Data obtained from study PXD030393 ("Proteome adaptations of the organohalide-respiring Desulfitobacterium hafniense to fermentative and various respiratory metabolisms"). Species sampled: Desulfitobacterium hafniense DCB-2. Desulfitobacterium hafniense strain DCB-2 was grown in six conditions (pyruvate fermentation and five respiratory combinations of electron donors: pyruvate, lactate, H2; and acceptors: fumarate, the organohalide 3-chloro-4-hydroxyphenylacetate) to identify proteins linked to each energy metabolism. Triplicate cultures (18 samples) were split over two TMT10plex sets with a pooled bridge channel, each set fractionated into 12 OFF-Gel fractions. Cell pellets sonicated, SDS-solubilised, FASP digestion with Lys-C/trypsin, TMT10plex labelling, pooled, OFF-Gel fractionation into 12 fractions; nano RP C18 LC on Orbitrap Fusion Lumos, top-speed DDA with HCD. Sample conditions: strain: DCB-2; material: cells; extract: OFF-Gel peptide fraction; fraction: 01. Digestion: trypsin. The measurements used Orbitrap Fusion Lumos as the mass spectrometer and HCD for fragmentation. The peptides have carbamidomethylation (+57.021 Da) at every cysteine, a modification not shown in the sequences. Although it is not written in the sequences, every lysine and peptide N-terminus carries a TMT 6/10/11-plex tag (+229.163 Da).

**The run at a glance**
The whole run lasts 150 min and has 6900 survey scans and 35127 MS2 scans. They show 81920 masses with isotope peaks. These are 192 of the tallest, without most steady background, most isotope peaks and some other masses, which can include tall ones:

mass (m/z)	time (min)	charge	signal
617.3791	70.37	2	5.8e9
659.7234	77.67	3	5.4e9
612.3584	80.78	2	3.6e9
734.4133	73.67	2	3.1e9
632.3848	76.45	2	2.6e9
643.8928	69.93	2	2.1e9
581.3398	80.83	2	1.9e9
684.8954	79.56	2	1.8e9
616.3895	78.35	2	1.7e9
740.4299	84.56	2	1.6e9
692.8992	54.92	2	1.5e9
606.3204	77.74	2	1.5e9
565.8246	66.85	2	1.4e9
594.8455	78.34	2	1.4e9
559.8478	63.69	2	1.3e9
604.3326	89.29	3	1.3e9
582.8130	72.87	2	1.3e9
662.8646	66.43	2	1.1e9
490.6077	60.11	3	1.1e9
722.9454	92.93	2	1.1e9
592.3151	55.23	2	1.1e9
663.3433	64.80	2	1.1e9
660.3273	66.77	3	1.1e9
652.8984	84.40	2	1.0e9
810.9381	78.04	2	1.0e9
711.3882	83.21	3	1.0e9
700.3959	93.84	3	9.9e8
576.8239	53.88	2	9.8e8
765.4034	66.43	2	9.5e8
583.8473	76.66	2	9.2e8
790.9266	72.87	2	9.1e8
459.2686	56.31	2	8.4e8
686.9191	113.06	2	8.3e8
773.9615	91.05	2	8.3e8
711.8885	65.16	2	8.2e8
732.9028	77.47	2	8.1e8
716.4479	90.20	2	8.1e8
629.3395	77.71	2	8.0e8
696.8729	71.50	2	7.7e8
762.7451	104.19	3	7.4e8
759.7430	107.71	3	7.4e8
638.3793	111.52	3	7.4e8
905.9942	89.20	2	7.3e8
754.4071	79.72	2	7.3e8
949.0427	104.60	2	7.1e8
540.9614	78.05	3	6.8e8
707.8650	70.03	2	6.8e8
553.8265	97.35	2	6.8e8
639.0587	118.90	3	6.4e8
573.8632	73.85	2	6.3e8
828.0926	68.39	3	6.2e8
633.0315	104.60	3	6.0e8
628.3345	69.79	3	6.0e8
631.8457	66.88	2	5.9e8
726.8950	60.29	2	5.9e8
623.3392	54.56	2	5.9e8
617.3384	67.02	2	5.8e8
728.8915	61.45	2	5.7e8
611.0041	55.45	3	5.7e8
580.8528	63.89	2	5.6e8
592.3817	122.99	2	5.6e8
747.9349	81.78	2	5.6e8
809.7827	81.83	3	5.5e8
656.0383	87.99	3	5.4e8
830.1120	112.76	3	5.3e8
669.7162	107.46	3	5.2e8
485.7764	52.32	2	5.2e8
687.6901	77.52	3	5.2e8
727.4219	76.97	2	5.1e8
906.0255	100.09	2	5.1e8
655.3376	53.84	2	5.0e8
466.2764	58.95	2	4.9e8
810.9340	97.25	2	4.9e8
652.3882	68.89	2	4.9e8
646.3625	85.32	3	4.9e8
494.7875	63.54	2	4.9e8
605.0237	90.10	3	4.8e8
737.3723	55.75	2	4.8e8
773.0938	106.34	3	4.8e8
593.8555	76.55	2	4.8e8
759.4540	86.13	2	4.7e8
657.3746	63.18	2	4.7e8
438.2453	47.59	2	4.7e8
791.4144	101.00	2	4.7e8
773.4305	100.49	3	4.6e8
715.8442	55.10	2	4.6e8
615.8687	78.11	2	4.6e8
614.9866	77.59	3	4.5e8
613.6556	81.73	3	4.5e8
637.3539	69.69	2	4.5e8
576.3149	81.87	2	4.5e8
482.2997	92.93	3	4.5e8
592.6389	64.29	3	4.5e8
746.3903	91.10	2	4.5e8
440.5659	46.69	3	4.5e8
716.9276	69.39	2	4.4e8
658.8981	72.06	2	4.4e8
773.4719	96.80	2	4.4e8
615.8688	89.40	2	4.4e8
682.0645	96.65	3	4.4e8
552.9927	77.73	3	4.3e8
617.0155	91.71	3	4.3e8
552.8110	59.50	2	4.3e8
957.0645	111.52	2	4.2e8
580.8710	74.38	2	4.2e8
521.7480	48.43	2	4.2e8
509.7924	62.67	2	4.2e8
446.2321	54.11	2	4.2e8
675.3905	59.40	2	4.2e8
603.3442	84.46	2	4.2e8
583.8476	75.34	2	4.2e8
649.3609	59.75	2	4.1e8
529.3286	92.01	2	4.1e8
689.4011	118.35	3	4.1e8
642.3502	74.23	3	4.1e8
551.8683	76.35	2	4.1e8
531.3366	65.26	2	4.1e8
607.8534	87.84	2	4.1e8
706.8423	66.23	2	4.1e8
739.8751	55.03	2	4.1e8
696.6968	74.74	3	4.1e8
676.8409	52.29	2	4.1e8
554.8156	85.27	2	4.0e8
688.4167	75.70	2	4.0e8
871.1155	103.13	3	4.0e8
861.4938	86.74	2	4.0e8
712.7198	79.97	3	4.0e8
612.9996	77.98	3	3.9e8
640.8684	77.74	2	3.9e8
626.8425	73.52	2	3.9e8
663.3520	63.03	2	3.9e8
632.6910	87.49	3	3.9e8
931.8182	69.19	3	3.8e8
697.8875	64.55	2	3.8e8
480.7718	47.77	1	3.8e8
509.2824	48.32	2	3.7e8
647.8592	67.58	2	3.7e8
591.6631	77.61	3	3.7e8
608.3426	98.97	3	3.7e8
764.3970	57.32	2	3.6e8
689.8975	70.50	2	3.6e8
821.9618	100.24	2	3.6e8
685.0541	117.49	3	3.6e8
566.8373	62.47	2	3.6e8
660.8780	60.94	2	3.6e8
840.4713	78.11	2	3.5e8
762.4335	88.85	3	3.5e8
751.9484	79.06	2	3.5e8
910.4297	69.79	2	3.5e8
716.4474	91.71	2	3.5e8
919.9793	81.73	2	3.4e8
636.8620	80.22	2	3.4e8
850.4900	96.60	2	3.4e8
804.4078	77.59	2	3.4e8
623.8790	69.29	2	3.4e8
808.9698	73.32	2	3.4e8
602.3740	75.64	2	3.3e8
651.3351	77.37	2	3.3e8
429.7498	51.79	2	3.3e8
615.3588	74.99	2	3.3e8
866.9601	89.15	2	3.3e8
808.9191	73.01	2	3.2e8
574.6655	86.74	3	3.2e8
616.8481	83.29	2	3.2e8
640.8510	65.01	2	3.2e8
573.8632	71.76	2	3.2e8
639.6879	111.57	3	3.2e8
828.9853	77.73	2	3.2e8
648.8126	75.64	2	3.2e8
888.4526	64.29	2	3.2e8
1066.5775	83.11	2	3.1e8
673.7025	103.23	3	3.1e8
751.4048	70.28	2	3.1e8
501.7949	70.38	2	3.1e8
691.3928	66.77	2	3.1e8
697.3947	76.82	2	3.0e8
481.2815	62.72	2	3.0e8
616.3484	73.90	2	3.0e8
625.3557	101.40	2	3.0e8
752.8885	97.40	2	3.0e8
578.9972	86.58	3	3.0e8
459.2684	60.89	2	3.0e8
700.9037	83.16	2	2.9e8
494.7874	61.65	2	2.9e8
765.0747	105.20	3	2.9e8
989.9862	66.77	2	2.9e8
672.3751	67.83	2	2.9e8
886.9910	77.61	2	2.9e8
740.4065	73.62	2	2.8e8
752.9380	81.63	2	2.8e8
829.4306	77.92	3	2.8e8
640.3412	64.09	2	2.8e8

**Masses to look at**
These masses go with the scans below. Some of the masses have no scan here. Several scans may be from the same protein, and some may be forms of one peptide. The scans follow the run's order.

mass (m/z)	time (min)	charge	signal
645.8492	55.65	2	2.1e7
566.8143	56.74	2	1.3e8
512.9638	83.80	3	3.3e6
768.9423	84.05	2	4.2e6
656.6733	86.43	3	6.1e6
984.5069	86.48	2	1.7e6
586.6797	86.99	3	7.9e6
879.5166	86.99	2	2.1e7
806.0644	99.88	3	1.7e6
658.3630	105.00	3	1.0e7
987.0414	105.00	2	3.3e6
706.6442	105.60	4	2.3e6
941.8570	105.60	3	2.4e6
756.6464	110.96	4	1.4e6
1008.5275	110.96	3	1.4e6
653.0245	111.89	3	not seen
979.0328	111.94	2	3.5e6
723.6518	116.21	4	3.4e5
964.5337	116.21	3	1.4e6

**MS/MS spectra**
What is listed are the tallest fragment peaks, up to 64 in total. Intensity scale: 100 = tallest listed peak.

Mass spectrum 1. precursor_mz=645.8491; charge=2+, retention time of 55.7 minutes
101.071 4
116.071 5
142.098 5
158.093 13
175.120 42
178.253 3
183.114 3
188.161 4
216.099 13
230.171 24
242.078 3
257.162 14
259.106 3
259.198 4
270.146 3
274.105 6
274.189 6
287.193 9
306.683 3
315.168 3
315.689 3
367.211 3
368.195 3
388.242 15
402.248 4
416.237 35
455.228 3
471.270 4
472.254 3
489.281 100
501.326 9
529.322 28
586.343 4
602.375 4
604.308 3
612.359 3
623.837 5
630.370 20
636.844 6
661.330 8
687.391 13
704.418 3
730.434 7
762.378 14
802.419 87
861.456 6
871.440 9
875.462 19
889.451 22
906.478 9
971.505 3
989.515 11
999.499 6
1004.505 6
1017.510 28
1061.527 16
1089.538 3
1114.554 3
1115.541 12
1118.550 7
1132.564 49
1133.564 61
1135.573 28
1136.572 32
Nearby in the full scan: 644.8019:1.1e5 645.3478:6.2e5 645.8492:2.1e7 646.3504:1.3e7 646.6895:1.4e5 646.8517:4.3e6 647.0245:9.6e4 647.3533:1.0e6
Leading candidate: GELTGDSQVR (prob. 0.99)
Protein: UDP-N-acetylmuramoyl-tripeptide--D-alanyl-D-alanine ligase (murF, B8FT60)
Peak identities: 175.120 = y1, 274.189 = y2, 402.248 = y3, 489.281 = y4, 604.308 = y5, 661.330 = y6, 762.378 = y7, 875.462 = y8, 1004.505 = y9, 287.193 = b1, 416.237 = b2, 529.322 = b3, 630.370 = b4, 687.391 = b5, 802.419 = b6, 889.451 = b7, 1017.510 = b8, 158.093 = y1-NH3, 257.162 = y2-NH3, 471.270 = y4-H2O, 472.254 = y4-NH3, 612.359 = b4-H2O, 871.440 = b7-H2O, 999.499 = b8-H2O, 259.198 = a1, 388.242 = a2, 501.326 = a3, 602.375 = a4, 861.456 = a7, 989.515 = a8, 636.844 = p-H2O++, 216.099 = int. SQ, 274.105 = int. TGD, 315.168 = int. SQV, 101.071 = imm Q, 230.171 = tag ion

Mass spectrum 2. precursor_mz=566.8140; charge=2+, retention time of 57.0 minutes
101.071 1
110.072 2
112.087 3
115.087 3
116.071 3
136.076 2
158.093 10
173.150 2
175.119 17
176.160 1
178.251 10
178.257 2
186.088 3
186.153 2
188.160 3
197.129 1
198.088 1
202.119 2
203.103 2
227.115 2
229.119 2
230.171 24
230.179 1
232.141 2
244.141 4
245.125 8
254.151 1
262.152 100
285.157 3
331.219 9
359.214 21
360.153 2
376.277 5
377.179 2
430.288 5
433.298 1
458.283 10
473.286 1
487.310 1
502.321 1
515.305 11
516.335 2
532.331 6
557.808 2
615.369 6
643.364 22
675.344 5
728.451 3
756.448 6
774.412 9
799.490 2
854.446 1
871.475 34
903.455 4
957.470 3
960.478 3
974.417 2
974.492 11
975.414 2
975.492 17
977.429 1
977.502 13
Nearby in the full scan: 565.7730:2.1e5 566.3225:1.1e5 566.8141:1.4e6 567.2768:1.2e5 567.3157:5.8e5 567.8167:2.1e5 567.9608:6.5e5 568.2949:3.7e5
Leading candidate: EVGQLDSR (prob. 0.99)
Protein: Thioredoxin-disulfide reductase (Dhaf_2475, B8FU89)
Peak identities: 175.119 = y1, 262.152 = y2, 377.179 = y3, 675.344 = y6, 774.412 = y7, 359.214 = b1, 458.283 = b2, 515.305 = b3, 643.364 = b4, 756.448 = b5, 871.475 = b6, 158.093 = y1-NH3, 244.141 = y2-H2O, 245.125 = y2-NH3, 360.153 = y3-NH3, 854.446 = b6-NH3, 331.219 = a1, 430.288 = a2, 487.310 = a3, 615.369 = a4, 728.451 = a5, 557.808 = p-H2O++, 186.088 = int. GQ, 229.119 = int. LD, 285.157 = int. VGQ, 101.071 = imm Q, 112.087 = imm R-NH3, 230.171 = tag ion

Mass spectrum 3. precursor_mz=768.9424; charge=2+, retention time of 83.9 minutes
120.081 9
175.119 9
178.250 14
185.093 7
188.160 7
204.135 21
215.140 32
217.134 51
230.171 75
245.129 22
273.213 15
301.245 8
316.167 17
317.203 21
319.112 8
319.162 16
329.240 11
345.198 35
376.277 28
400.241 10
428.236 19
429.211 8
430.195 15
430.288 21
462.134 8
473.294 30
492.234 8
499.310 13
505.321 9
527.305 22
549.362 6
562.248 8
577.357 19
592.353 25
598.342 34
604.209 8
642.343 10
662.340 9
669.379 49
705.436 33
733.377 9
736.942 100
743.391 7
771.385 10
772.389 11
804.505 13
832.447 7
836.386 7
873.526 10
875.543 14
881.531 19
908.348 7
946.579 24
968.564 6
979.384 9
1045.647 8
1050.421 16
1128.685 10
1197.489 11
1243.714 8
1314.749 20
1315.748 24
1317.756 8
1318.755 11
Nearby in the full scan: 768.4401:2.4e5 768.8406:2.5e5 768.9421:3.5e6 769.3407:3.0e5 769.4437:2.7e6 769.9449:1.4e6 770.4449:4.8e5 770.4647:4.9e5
Leading candidate: DM[Oxidation]VAAVLSEK (prob. 0.99)
Protein: UDP-N-acetylmuramoyl-tripeptide--D-alanyl-D-alanine ligase (murF, B8FT60)
Peak identities: 376.277 = y1, 505.321 = y2, 592.353 = y3, 705.436 = y4, 804.505 = y5, 875.543 = y6, 946.579 = y7, 1045.647 = y8, 345.198 = b1, 492.234 = b2, 662.340 = b4, 733.377 = b5, 832.447 = b6, 1128.685 = y9-CH4SO, 428.236 = b2-CH4SO, 527.305 = b3-CH4SO, 598.342 = b4-CH4SO, 669.379 = b5-CH4SO, 881.531 = b7-CH4SO, 968.564 = b8-CH4SO, 317.203 = a1, 736.942 = p-CH4SO++, 230.171 = tag ion

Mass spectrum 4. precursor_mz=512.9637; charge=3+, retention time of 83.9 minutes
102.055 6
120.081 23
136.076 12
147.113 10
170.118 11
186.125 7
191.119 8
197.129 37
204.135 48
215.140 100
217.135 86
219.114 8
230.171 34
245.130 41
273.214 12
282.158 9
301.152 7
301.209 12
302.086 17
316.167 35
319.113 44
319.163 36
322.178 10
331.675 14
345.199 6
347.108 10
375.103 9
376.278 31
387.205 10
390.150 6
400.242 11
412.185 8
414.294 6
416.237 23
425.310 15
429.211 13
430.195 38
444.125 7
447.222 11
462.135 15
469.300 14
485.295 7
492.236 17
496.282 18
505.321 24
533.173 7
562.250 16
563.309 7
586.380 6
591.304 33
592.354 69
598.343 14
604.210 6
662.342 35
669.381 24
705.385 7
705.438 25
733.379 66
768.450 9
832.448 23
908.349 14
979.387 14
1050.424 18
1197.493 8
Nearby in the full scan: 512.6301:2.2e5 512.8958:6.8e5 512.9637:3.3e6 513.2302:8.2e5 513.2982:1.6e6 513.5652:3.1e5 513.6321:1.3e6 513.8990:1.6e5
The same neutral mass as scan 3, in a different charge state and at about the same time. Shared peaks include scan 3's b2, b4, b5, b6, y1, y2, y3 and y4.
Leading candidate: DM[Oxidation]VAAVLSEK (prob. 0.99)
Protein: UDP-N-acetylmuramoyl-tripeptide--D-alanyl-D-alanine ligase (murF, B8FT60)
Peak identities: 376.278 = y1, 505.321 = y2, 592.354 = y3, 705.438 = y4, 345.199 = b1, 492.236 = b2, 591.304 = b3, 662.342 = b4, 733.379 = b5, 832.448 = b6, 598.343 = b4-CH4SO, 669.381 = b5-CH4SO, 768.450 = b6-CH4SO, 563.309 = a3, 705.385 = a5, 102.055 = imm E, 230.171 = tag ion

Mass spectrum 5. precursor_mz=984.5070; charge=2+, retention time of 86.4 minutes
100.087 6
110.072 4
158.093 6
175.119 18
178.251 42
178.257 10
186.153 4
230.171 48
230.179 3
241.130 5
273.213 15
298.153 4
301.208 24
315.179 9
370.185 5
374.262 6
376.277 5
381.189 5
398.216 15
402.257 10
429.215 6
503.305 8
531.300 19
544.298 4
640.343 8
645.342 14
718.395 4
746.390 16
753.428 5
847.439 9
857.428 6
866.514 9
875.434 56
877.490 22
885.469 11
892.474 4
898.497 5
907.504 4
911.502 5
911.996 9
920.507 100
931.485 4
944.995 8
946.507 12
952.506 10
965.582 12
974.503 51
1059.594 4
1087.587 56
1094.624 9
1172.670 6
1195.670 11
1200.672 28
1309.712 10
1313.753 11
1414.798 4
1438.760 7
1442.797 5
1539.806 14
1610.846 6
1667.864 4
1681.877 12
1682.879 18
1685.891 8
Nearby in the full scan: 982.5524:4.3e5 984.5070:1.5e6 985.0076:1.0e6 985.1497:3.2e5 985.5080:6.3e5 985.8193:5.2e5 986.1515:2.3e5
Leading candidate: ATENTEVLILEM[Oxidation]GM[Oxidation]R (prob. 0.99)
Protein: UDP-N-acetylmuramoyl-tripeptide--D-alanyl-D-alanine ligase (murF, B8FT60)
Peak identities: 175.119 = y1, 301.208 = b1, 402.257 = b2, 531.300 = b3, 645.342 = b4, 746.390 = b5, 875.434 = b6, 974.503 = b7, 1087.587 = b8, 1200.672 = b9, 1313.753 = b10, 1442.797 = b11, 158.093 = y1-NH3, 315.179 = y3-CH4SO, 857.428 = b6-H2O, 273.213 = a1, 374.262 = a2, 503.305 = a3, 718.395 = a5, 847.439 = a6, 946.507 = a7, 1059.594 = a8, 1172.670 = a9, 1414.798 = a11, 952.506 = p-CH4SO++, 230.171 = tag ion

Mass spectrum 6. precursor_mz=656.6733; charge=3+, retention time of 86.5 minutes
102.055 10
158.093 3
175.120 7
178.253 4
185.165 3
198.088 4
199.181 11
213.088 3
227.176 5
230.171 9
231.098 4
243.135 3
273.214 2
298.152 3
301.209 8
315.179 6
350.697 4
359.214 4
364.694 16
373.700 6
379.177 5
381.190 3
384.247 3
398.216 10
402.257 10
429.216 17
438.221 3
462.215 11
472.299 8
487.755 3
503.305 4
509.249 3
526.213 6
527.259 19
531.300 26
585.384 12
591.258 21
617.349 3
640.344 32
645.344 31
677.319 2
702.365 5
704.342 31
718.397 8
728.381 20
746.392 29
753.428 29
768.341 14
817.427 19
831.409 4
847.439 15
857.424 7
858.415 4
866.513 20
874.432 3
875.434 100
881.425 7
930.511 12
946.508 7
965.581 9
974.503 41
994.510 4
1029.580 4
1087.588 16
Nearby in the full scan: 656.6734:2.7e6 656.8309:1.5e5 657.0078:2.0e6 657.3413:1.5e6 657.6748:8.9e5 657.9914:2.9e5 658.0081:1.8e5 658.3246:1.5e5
Same neutral mass as scan 5, in a different charge state and at about the same time. The peaks in common include scan 5's b2, b3, b4, b5, b6, b7, b8 and y1.
Leading candidate: ATENTEVLILEM[Oxidation]GM[Oxidation]R (prob. 0.99)
Protein: UDP-N-acetylmuramoyl-tripeptide--D-alanyl-D-alanine ligase (murF, B8FT60)
Peak identities: 175.120 = y1, 379.177 = y3, 526.213 = y4, 768.341 = y6, 881.425 = y7, 994.510 = y8, 301.209 = b1, 402.257 = b2, 531.300 = b3, 645.344 = b4, 746.392 = b5, 875.434 = b6, 974.503 = b7, 1087.588 = b8, 158.093 = y1-NH3, 315.179 = y3-CH4SO, 462.215 = y4-CH4SO, 591.258 = y5-CH4SO, 704.342 = y6-CH4SO, 817.427 = y7-CH4SO, 930.511 = y8-CH4SO, 1029.580 = y9-CH4SO, 384.247 = b2-H2O, 728.381 = b5-H2O, 857.424 = b6-H2O, 858.415 = b6-NH3, 273.214 = a1, 503.305 = a3, 617.349 = a4, 718.397 = a5, 847.439 = a6, 946.508 = a7, 199.181 = int. LI-CO, 213.088 = int. TE-H2O, 227.176 = int. LI, 231.098 = int. TE, 243.135 = int. LE, 102.055 = imm E, 230.171 = tag ion

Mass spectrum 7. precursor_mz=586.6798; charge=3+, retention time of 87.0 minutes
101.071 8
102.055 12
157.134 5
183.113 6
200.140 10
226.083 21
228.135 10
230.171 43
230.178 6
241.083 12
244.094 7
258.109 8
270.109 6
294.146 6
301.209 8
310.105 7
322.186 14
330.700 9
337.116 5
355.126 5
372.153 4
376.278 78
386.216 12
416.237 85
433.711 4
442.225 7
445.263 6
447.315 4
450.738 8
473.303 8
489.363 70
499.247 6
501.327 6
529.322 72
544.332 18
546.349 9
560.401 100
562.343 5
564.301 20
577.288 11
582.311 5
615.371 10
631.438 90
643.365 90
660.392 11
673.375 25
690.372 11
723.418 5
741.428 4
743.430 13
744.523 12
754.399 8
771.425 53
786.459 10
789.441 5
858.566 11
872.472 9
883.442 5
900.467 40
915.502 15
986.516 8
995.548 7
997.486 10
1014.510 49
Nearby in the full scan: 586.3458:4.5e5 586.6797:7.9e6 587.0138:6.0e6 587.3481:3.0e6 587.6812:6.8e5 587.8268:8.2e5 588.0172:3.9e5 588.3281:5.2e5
Leading candidate: ADLNQENLAALK (prob. 0.99)
Protein: Formate--tetrahydrofolate ligase 2 (fhs2, Q24ZZ8)
Peak identities: 376.278 = y1, 489.363 = y2, 560.401 = y3, 631.438 = y4, 744.523 = y5, 858.566 = y6, 301.209 = b1, 416.237 = b2, 529.322 = b3, 643.365 = b4, 771.425 = b5, 900.467 = b6, 1014.510 = b7, 754.399 = b5-NH3, 883.442 = b6-NH3, 997.486 = b7-NH3, 501.327 = a3, 615.371 = a4, 743.430 = a5, 872.472 = a6, 986.516 = a7, 200.140 = int. LN-CO, 226.083 = int. EN-H2O, 228.135 = int. LN, 244.094 = int. EN, 258.109 = int. QE, 372.153 = int. NQE, 101.071 = imm Q, 102.055 = imm E, 230.171 = tag ion

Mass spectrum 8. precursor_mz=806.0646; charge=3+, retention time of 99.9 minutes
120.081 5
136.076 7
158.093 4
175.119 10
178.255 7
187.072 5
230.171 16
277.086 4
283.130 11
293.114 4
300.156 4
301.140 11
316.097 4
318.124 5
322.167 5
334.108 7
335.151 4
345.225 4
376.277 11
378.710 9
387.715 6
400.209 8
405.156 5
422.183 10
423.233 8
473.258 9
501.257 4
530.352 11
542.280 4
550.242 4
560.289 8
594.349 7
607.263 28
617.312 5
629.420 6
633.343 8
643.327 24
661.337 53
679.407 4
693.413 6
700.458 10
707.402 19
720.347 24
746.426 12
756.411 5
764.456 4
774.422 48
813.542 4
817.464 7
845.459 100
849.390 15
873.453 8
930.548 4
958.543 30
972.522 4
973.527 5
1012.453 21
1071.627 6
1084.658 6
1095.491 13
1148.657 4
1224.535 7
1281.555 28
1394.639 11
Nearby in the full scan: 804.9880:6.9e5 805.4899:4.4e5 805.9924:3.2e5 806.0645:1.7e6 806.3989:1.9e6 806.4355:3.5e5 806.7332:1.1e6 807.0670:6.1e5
Leading candidate: GGESTLAILGEM[Oxidation]YELGQSCR (prob. 0.99)
Protein: UDP-N-acetylmuramoyl-tripeptide--D-alanyl-D-alanine ligase (murF, B8FT60)
Peak identities: 175.119 = y1, 335.151 = y2, 422.183 = y3, 550.242 = y4, 607.263 = y5, 720.347 = y6, 849.390 = y7, 1012.453 = y8, 473.258 = b3, 560.289 = b4, 661.337 = b5, 774.422 = b6, 845.459 = b7, 958.543 = b8, 1071.627 = b9, 158.093 = y1-NH3, 318.124 = y2-NH3, 405.156 = y3-NH3, 1095.491 = y9-CH4SO, 1224.535 = y10-CH4SO, 1281.555 = y11-CH4SO, 1394.639 = y12-CH4SO, 542.280 = b4-H2O, 643.327 = b5-H2O, 756.411 = b6-H2O, 633.343 = a5, 746.426 = a6, 817.464 = a7, 930.548 = a8, 187.072 = int. GE, 277.086 = int. EM[Oxidation], 293.114 = int. YE, 300.156 = int. LGE, 316.097 = int. GEM[Oxidation]-H2O, 334.108 = int. GEM[Oxidation], 136.076 = imm Y, 230.171 = tag ion

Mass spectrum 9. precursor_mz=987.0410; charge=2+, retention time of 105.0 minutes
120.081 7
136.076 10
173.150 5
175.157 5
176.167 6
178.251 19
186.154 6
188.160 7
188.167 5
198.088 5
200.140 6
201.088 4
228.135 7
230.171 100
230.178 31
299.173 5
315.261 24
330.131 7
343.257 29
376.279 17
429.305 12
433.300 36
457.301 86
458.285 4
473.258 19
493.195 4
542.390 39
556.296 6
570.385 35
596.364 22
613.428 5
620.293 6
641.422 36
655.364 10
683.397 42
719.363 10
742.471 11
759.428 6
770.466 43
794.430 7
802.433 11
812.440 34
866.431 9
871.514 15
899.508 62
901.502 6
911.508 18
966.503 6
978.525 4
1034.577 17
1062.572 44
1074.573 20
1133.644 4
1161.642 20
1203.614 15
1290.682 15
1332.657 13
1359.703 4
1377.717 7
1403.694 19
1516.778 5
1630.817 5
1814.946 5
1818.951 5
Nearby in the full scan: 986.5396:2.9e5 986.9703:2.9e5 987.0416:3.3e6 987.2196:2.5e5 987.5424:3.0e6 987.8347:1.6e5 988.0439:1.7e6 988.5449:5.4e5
Leading candidate: LNIAEEYVESYGK (prob. 0.99)
Protein: Formate--tetrahydrofolate ligase 2 (fhs2, Q24ZZ8)
Peak identities: 376.279 = y1, 433.300 = y2, 596.364 = y3, 683.397 = y4, 812.440 = y5, 911.508 = y6, 1074.573 = y7, 1203.614 = y8, 1332.657 = y9, 1403.694 = y10, 1516.778 = y11, 1630.817 = y12, 343.257 = b1, 457.301 = b2, 570.385 = b3, 641.422 = b4, 770.466 = b5, 899.508 = b6, 1062.572 = b7, 1161.642 = b8, 1290.682 = b9, 1377.717 = b10, 794.430 = y5-H2O, 1359.703 = b10-H2O, 315.261 = a1, 429.305 = a2, 542.390 = a3, 613.428 = a4, 742.471 = a5, 871.514 = a6, 1034.577 = a7, 1133.644 = a8, 978.525 = p-NH3++, 200.140 = int. NI-CO, 201.088 = int. AE, 228.135 = int. NI, 299.173 = int. NIA, 330.131 = int. AEE, 493.195 = int. AEEY, 136.076 = imm Y, 230.171 = tag ion

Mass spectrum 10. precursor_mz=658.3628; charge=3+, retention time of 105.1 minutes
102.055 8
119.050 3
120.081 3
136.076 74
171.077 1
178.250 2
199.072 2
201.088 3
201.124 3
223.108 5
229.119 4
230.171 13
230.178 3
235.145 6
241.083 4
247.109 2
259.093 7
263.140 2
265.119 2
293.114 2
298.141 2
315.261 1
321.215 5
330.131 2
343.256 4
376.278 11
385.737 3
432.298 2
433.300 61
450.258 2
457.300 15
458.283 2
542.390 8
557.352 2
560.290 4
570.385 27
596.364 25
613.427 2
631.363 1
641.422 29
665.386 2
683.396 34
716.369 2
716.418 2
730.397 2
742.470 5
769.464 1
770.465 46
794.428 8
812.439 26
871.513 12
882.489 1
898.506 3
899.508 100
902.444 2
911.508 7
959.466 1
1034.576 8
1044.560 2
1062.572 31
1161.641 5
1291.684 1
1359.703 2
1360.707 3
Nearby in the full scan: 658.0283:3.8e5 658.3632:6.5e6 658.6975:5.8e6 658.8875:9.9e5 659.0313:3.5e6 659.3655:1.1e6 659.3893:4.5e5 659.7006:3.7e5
Same neutral mass as scan 9, in a different charge state and at about the same time. Shared peaks include that scan's b7, b8, y1, y2, y3, y4, y5 and y6.
Leading candidate: LNIAEEYVESYGK (prob. 0.99)
Protein: Formate--tetrahydrofolate ligase 2 (fhs2, Q24ZZ8)
Peak identities: 376.278 = y1, 433.300 = y2, 596.364 = y3, 683.396 = y4, 812.439 = y5, 911.508 = y6, 343.256 = b1, 457.300 = b2, 570.385 = b3, 641.422 = b4, 770.465 = b5, 899.508 = b6, 1062.572 = b7, 1161.641 = b8, 665.386 = y4-H2O, 794.428 = y5-H2O, 882.489 = b6-NH3, 1044.560 = b7-H2O, 1359.703 = b10-H2O, 315.261 = a1, 542.390 = a3, 613.427 = a4, 742.470 = a5, 871.513 = a6, 1034.576 = a7, 201.088 = int. AE, 201.124 = int. VE-CO, 229.119 = int. VE, 235.145 = int. YV-CO, 241.083 = int. EE-H2O, 259.093 = int. EE, 263.140 = int. YV, 265.119 = int. EY-CO, 293.114 = int. EY, 330.131 = int. AEE, 102.055 = imm E, 136.076 = imm Y, 230.171 = tag ion, 1360.707 = b10-H2O isotope

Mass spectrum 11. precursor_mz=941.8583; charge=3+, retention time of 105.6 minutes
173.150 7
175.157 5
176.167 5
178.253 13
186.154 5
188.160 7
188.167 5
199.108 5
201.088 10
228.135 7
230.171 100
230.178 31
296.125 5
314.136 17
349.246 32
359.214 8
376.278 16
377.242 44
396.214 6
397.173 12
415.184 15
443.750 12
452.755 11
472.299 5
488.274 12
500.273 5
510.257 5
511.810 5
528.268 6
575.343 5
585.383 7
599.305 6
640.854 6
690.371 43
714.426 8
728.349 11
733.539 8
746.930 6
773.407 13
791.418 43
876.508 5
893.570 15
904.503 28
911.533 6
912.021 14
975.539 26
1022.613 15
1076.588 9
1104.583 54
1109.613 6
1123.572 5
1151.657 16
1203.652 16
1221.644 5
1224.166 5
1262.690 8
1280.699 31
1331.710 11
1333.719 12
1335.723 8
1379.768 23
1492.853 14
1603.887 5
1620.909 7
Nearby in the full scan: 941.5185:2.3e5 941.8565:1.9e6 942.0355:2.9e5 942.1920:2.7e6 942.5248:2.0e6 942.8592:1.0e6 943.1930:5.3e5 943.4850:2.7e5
Leading candidate: FPTDTLAEVQLVEEECKK (prob. 0.99)
Protein: Formate--tetrahydrofolate ligase 2 (fhs2, Q24ZZ8)
Peak identities: 376.278 = y1, 733.539 = y2, 893.570 = y3, 1022.613 = y4, 511.810 = y4++, 1151.657 = y5, 1280.699 = y6, 640.854 = y6++, 1379.768 = y7, 1492.853 = y8, 746.930 = y8++, 1620.909 = y9, 1224.166 = y17++, 377.242 = b1, 575.343 = b3, 690.371 = b4, 791.418 = b5, 904.503 = b6, 975.539 = b7, 1104.583 = b8, 1203.652 = b9, 1331.710 = b10, 1262.690 = y6-H2O, 1603.887 = y9-NH3, 773.407 = b5-H2O, 349.246 = a1, 876.508 = a6, 1076.588 = a8, 199.108 = int. PT, 201.088 = int. AE, 228.135 = int. VQ, 296.125 = int. PTD-H2O, 314.136 = int. PTD, 415.184 = int. PTDT, 528.268 = int. PTDTL, 599.305 = int. PTDTLA, 230.171 = tag ion

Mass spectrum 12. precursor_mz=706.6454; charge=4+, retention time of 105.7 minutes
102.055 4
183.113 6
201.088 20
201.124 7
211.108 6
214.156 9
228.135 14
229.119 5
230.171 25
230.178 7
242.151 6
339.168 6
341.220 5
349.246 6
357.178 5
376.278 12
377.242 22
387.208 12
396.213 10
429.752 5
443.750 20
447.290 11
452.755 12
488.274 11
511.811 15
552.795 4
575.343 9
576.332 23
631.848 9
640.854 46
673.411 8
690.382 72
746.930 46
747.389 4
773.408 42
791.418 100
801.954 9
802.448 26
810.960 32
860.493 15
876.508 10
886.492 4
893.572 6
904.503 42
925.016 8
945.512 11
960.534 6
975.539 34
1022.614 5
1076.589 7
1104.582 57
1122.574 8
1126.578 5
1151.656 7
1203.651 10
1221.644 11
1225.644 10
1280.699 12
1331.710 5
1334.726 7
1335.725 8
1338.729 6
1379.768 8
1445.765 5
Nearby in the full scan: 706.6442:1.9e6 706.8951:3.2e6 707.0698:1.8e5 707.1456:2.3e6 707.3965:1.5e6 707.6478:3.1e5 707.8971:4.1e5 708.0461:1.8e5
The same neutral mass as scan 11, in a different charge state and at about the same time. The peaks in common include that scan's y3, y4, y4++, y5, y6, y6++, y7 and y8++.
Leading candidate: FPTDTLAEVQLVEEECKK (prob. 0.99)
Protein: Formate--tetrahydrofolate ligase 2 (fhs2, Q24ZZ8)
Peak identities: 376.278 = y1, 893.572 = y3, 447.290 = y3++, 1022.614 = y4, 511.811 = y4++, 1151.656 = y5, 576.332 = y5++, 1280.699 = y6, 640.854 = y6++, 1379.768 = y7, 690.382 = y7++, 746.930 = y8++, 810.960 = y9++, 860.493 = y10++, 925.016 = y11++, 960.534 = y12++, 377.242 = b1, 575.343 = b3, 791.418 = b5, 904.503 = b6, 975.539 = b7, 1104.582 = b8, 1203.651 = b9, 1331.710 = b10, 631.848 = y6-H2O++, 801.954 = y9-H2O++, 802.448 = y9-NH3++, 773.408 = b5-H2O, 886.492 = b6-H2O, 349.246 = a1, 876.508 = a6, 1076.589 = a8, 201.088 = int. AE, 201.124 = int. EV-CO, 211.108 = int. EV-H2O, 214.156 = int. QL-CO, 228.135 = int. VQ, 229.119 = int. EV, 242.151 = int. QL, 339.168 = int. EVQ-H2O, 341.220 = int. VQL, 357.178 = int. EVQ, 102.055 = imm E, 230.171 = tag ion

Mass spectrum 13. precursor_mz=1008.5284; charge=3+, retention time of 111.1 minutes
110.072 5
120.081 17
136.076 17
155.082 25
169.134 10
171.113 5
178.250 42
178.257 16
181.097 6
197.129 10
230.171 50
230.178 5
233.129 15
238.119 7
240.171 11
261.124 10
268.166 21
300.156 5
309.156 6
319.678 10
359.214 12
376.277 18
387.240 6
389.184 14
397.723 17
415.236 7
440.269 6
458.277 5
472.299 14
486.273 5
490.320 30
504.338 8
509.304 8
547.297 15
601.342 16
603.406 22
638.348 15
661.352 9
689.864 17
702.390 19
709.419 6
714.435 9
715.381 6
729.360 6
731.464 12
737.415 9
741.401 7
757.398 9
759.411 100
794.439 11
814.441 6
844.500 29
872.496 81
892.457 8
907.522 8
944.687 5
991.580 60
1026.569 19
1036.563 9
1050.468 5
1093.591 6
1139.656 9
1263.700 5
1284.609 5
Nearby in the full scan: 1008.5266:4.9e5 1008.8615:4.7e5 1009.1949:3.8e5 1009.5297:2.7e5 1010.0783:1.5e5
Leading candidate: ELETGIPGLFAAGDCSGQPYQLNK (prob. 0.99)
Protein: Thioredoxin-disulfide reductase (Dhaf_2475, B8FU89)
Peak identities: 376.277 = y1, 490.320 = y2, 603.406 = y3, 731.464 = y4, 991.580 = y6, 1263.700 = y9, 359.214 = b1, 472.299 = b2, 601.342 = b3, 702.390 = b4, 759.411 = b5, 872.496 = b6, 1026.569 = b8, 1139.656 = b9, 714.435 = y4-NH3, 741.401 = b5-H2O, 844.500 = a6, 155.082 = int. PG, 171.113 = int. GI, 233.129 = int. PY-CO, 261.124 = int. PY, 268.166 = int. GIP, 389.184 = int. QPY, 415.236 = int. PGLF, 486.273 = int. PGLFA, 120.081 = imm F, 136.076 = imm Y, 230.171 = tag ion

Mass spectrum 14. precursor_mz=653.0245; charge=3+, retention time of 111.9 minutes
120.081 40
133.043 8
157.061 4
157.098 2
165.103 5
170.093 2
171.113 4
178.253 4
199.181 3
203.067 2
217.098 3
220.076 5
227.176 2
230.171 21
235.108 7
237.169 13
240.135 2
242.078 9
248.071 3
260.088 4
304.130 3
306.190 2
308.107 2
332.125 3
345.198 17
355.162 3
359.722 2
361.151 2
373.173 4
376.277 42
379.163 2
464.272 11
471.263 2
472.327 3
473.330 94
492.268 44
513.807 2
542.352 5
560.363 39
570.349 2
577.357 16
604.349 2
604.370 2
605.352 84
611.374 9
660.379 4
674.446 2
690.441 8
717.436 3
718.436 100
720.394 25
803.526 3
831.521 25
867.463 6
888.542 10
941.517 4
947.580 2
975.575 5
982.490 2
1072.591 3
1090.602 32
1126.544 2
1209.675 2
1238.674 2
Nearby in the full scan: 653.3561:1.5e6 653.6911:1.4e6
Leading candidate: DFILLGSDFCSPK (prob. 0.99)
Protein: Thioredoxin-disulfide reductase (Dhaf_2475, B8FU89)
Peak identities: 376.277 = y1, 473.330 = y2, 237.169 = y2++, 560.363 = y3, 720.394 = y4, 867.463 = y5, 982.490 = y6, 1126.544 = y8, 345.198 = b1, 492.268 = b2, 605.352 = b3, 718.436 = b4, 831.521 = b5, 888.542 = b6, 975.575 = b7, 1090.602 = b8, 542.352 = y3-H2O, 1072.591 = b8-H2O, 464.272 = a2, 577.357 = a3, 690.441 = a4, 803.526 = a5, 947.580 = a7, 171.113 = int. LG, 199.181 = int. IL-CO, 203.067 = int. SD, 220.076 = int. CS-CO, 227.176 = int. IL, 242.078 = int. GSD-H2O, 248.071 = int. CS, 260.088 = int. GSD, 308.107 = int. FC, 373.173 = int. LGSD, 120.081 = imm F, 133.043 = imm C(cam), 230.171 = tag ion

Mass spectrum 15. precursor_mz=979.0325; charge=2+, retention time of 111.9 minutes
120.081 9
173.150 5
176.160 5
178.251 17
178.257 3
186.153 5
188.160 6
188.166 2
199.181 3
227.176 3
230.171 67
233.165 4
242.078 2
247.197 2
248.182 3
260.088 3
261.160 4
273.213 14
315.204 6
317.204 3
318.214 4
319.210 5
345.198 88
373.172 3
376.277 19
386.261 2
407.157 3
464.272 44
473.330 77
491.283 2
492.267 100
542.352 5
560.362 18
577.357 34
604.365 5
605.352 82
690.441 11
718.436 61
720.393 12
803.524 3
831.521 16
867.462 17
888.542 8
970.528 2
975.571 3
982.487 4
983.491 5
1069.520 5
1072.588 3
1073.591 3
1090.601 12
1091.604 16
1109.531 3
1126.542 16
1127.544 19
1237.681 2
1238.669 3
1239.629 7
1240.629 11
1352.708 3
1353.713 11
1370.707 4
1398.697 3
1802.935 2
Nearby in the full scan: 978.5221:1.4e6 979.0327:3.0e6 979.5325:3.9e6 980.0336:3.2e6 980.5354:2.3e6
Same neutral mass as scan 14, at another charge and at about the same time. Shared peaks include that scan's b8, y1, y2, y3, y4, y5, y6 and y8.
Leading candidate: DFILLGSDFCSPK (prob. 0.99)
Protein: Thioredoxin-disulfide reductase (Dhaf_2475, B8FU89)
Peak identities: 376.277 = y1, 473.330 = y2, 560.362 = y3, 720.393 = y4, 867.462 = y5, 982.487 = y6, 1069.520 = y7, 1126.542 = y8, 1239.629 = y9, 1352.708 = y10, 345.198 = b1, 492.267 = b2, 605.352 = b3, 718.436 = b4, 831.521 = b5, 888.542 = b6, 975.571 = b7, 1090.601 = b8, 1237.681 = b9, 542.352 = y3-H2O, 1072.588 = b8-H2O, 317.204 = a1, 464.272 = a2, 577.357 = a3, 690.441 = a4, 803.524 = a5, 970.528 = p-NH3++, 199.181 = int. IL-CO, 227.176 = int. IL, 233.165 = int. FI-CO, 242.078 = int. GSD-H2O, 260.088 = int. GSD, 261.160 = int. FI, 373.172 = int. LGSD, 407.157 = int. GSDF, 120.081 = imm F, 230.171 = tag ion, 983.491 = y6 isotope, 1073.591 = b8-H2O isotope, 1091.604 = b8 isotope, 1127.544 = y8 isotope

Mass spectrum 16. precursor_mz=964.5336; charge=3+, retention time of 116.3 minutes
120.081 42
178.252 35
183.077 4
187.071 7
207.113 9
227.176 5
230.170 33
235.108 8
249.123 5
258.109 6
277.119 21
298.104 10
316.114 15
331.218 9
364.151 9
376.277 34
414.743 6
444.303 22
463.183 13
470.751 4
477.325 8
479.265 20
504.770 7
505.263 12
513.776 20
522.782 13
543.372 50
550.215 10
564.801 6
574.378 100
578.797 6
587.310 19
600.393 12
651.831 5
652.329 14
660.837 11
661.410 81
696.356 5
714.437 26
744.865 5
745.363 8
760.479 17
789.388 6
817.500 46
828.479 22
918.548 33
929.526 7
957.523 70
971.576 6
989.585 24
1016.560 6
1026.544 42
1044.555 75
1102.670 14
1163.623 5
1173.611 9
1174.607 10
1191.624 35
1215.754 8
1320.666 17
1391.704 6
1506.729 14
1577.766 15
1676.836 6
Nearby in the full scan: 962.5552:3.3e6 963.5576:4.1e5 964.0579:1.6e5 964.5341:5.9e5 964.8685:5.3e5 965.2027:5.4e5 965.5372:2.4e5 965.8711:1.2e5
Leading candidate: TLVGNNESFEADAVILATGVSPTK (prob. 0.99)
Protein: Thioredoxin-disulfide reductase (Dhaf_2475, B8FU89)
Peak identities: 376.277 = y1, 477.325 = y2, 574.378 = y3, 661.410 = y4, 760.479 = y5, 817.500 = y6, 918.548 = y7, 989.585 = y8, 1102.670 = y9, 1215.754 = y10, 331.218 = b1, 444.303 = b2, 543.372 = b3, 600.393 = b4, 714.437 = b5, 828.479 = b6, 957.523 = b7, 1044.555 = b8, 1191.624 = b9, 1320.666 = b10, 1391.704 = b11, 1506.729 = b12, 1577.766 = b13, 1676.836 = b14, 971.576 = y8-H2O, 1026.544 = b8-H2O, 1173.611 = b9-H2O, 1174.607 = b9-NH3, 929.526 = a7, 1016.560 = a8, 1163.623 = a9, 187.071 = int. AD, 207.113 = int. SF-CO, 227.176 = int. IL, 235.108 = int. SF, 249.123 = int. FE-CO, 258.109 = int. ADA, 277.119 = int. FE, 298.104 = int. EAD-H2O, 316.114 = int. EAD, 364.151 = int. ESF, 463.183 = int. FEAD, 120.081 = imm F, 230.170 = tag ion

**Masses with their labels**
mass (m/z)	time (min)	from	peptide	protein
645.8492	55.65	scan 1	GELTGDSQVR	murF
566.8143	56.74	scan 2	EVGQLDSR	Thioredoxin-disulfide reductase (B8FU89)
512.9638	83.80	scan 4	DM[Oxidation]VAAVLSEK	murF
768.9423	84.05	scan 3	DM[Oxidation]VAAVLSEK	murF
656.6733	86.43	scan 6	ATENTEVLILEM[Oxidation]GM[Oxidation]R	murF
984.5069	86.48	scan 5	ATENTEVLILEM[Oxidation]GM[Oxidation]R	murF
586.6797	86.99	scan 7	ADLNQENLAALK	fhs2
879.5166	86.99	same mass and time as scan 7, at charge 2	ADLNQENLAALK	fhs2
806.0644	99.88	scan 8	GGESTLAILGEM[Oxidation]YELGQSCR	murF
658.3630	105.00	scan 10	LNIAEEYVESYGK	fhs2
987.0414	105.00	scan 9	LNIAEEYVESYGK	fhs2
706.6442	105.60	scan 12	FPTDTLAEVQLVEEECKK	fhs2
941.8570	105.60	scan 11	FPTDTLAEVQLVEEECKK	fhs2
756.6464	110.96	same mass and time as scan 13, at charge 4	ELETGIPGLFAAGDCSGQPYQLNK	Thioredoxin-disulfide reductase (B8FU89)
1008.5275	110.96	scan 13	ELETGIPGLFAAGDCSGQPYQLNK	Thioredoxin-disulfide reductase (B8FU89)
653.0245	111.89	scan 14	DFILLGSDFCSPK	Thioredoxin-disulfide reductase (B8FU89)
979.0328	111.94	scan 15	DFILLGSDFCSPK	Thioredoxin-disulfide reductase (B8FU89)
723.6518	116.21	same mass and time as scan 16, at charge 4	TLVGNNESFEADAVILATGVSPTK	Thioredoxin-disulfide reductase (B8FU89)
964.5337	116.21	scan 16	TLVGNNESFEADAVILATGVSPTK	Thioredoxin-disulfide reductase (B8FU89)

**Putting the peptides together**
- Scans 1, 3, 4, 5, 6 and 8: 4 peptides of UDP-N-acetylmuramoyl-tripeptide--D-alanyl-D-alanine ligase (murF, B8FT60). These scans cover residues 13-22, 124-133, 156-170 and 375-394 of its 482 residues.
- Scans 2, 13, 14, 15 and 16: 4 peptides of Thioredoxin-disulfide reductase (Dhaf_2475, B8FU89). These scans cover residues 35-47, 98-121, 181-188 and 248-271 of its 293 residues.
- Scans 7, 9, 10, 11 and 12: 3 peptides of Formate--tetrahydrofolate ligase 2 (fhs2, Q24ZZ8). These scans cover residues 25-37, 345-356 and 384-401 of its 558 residues.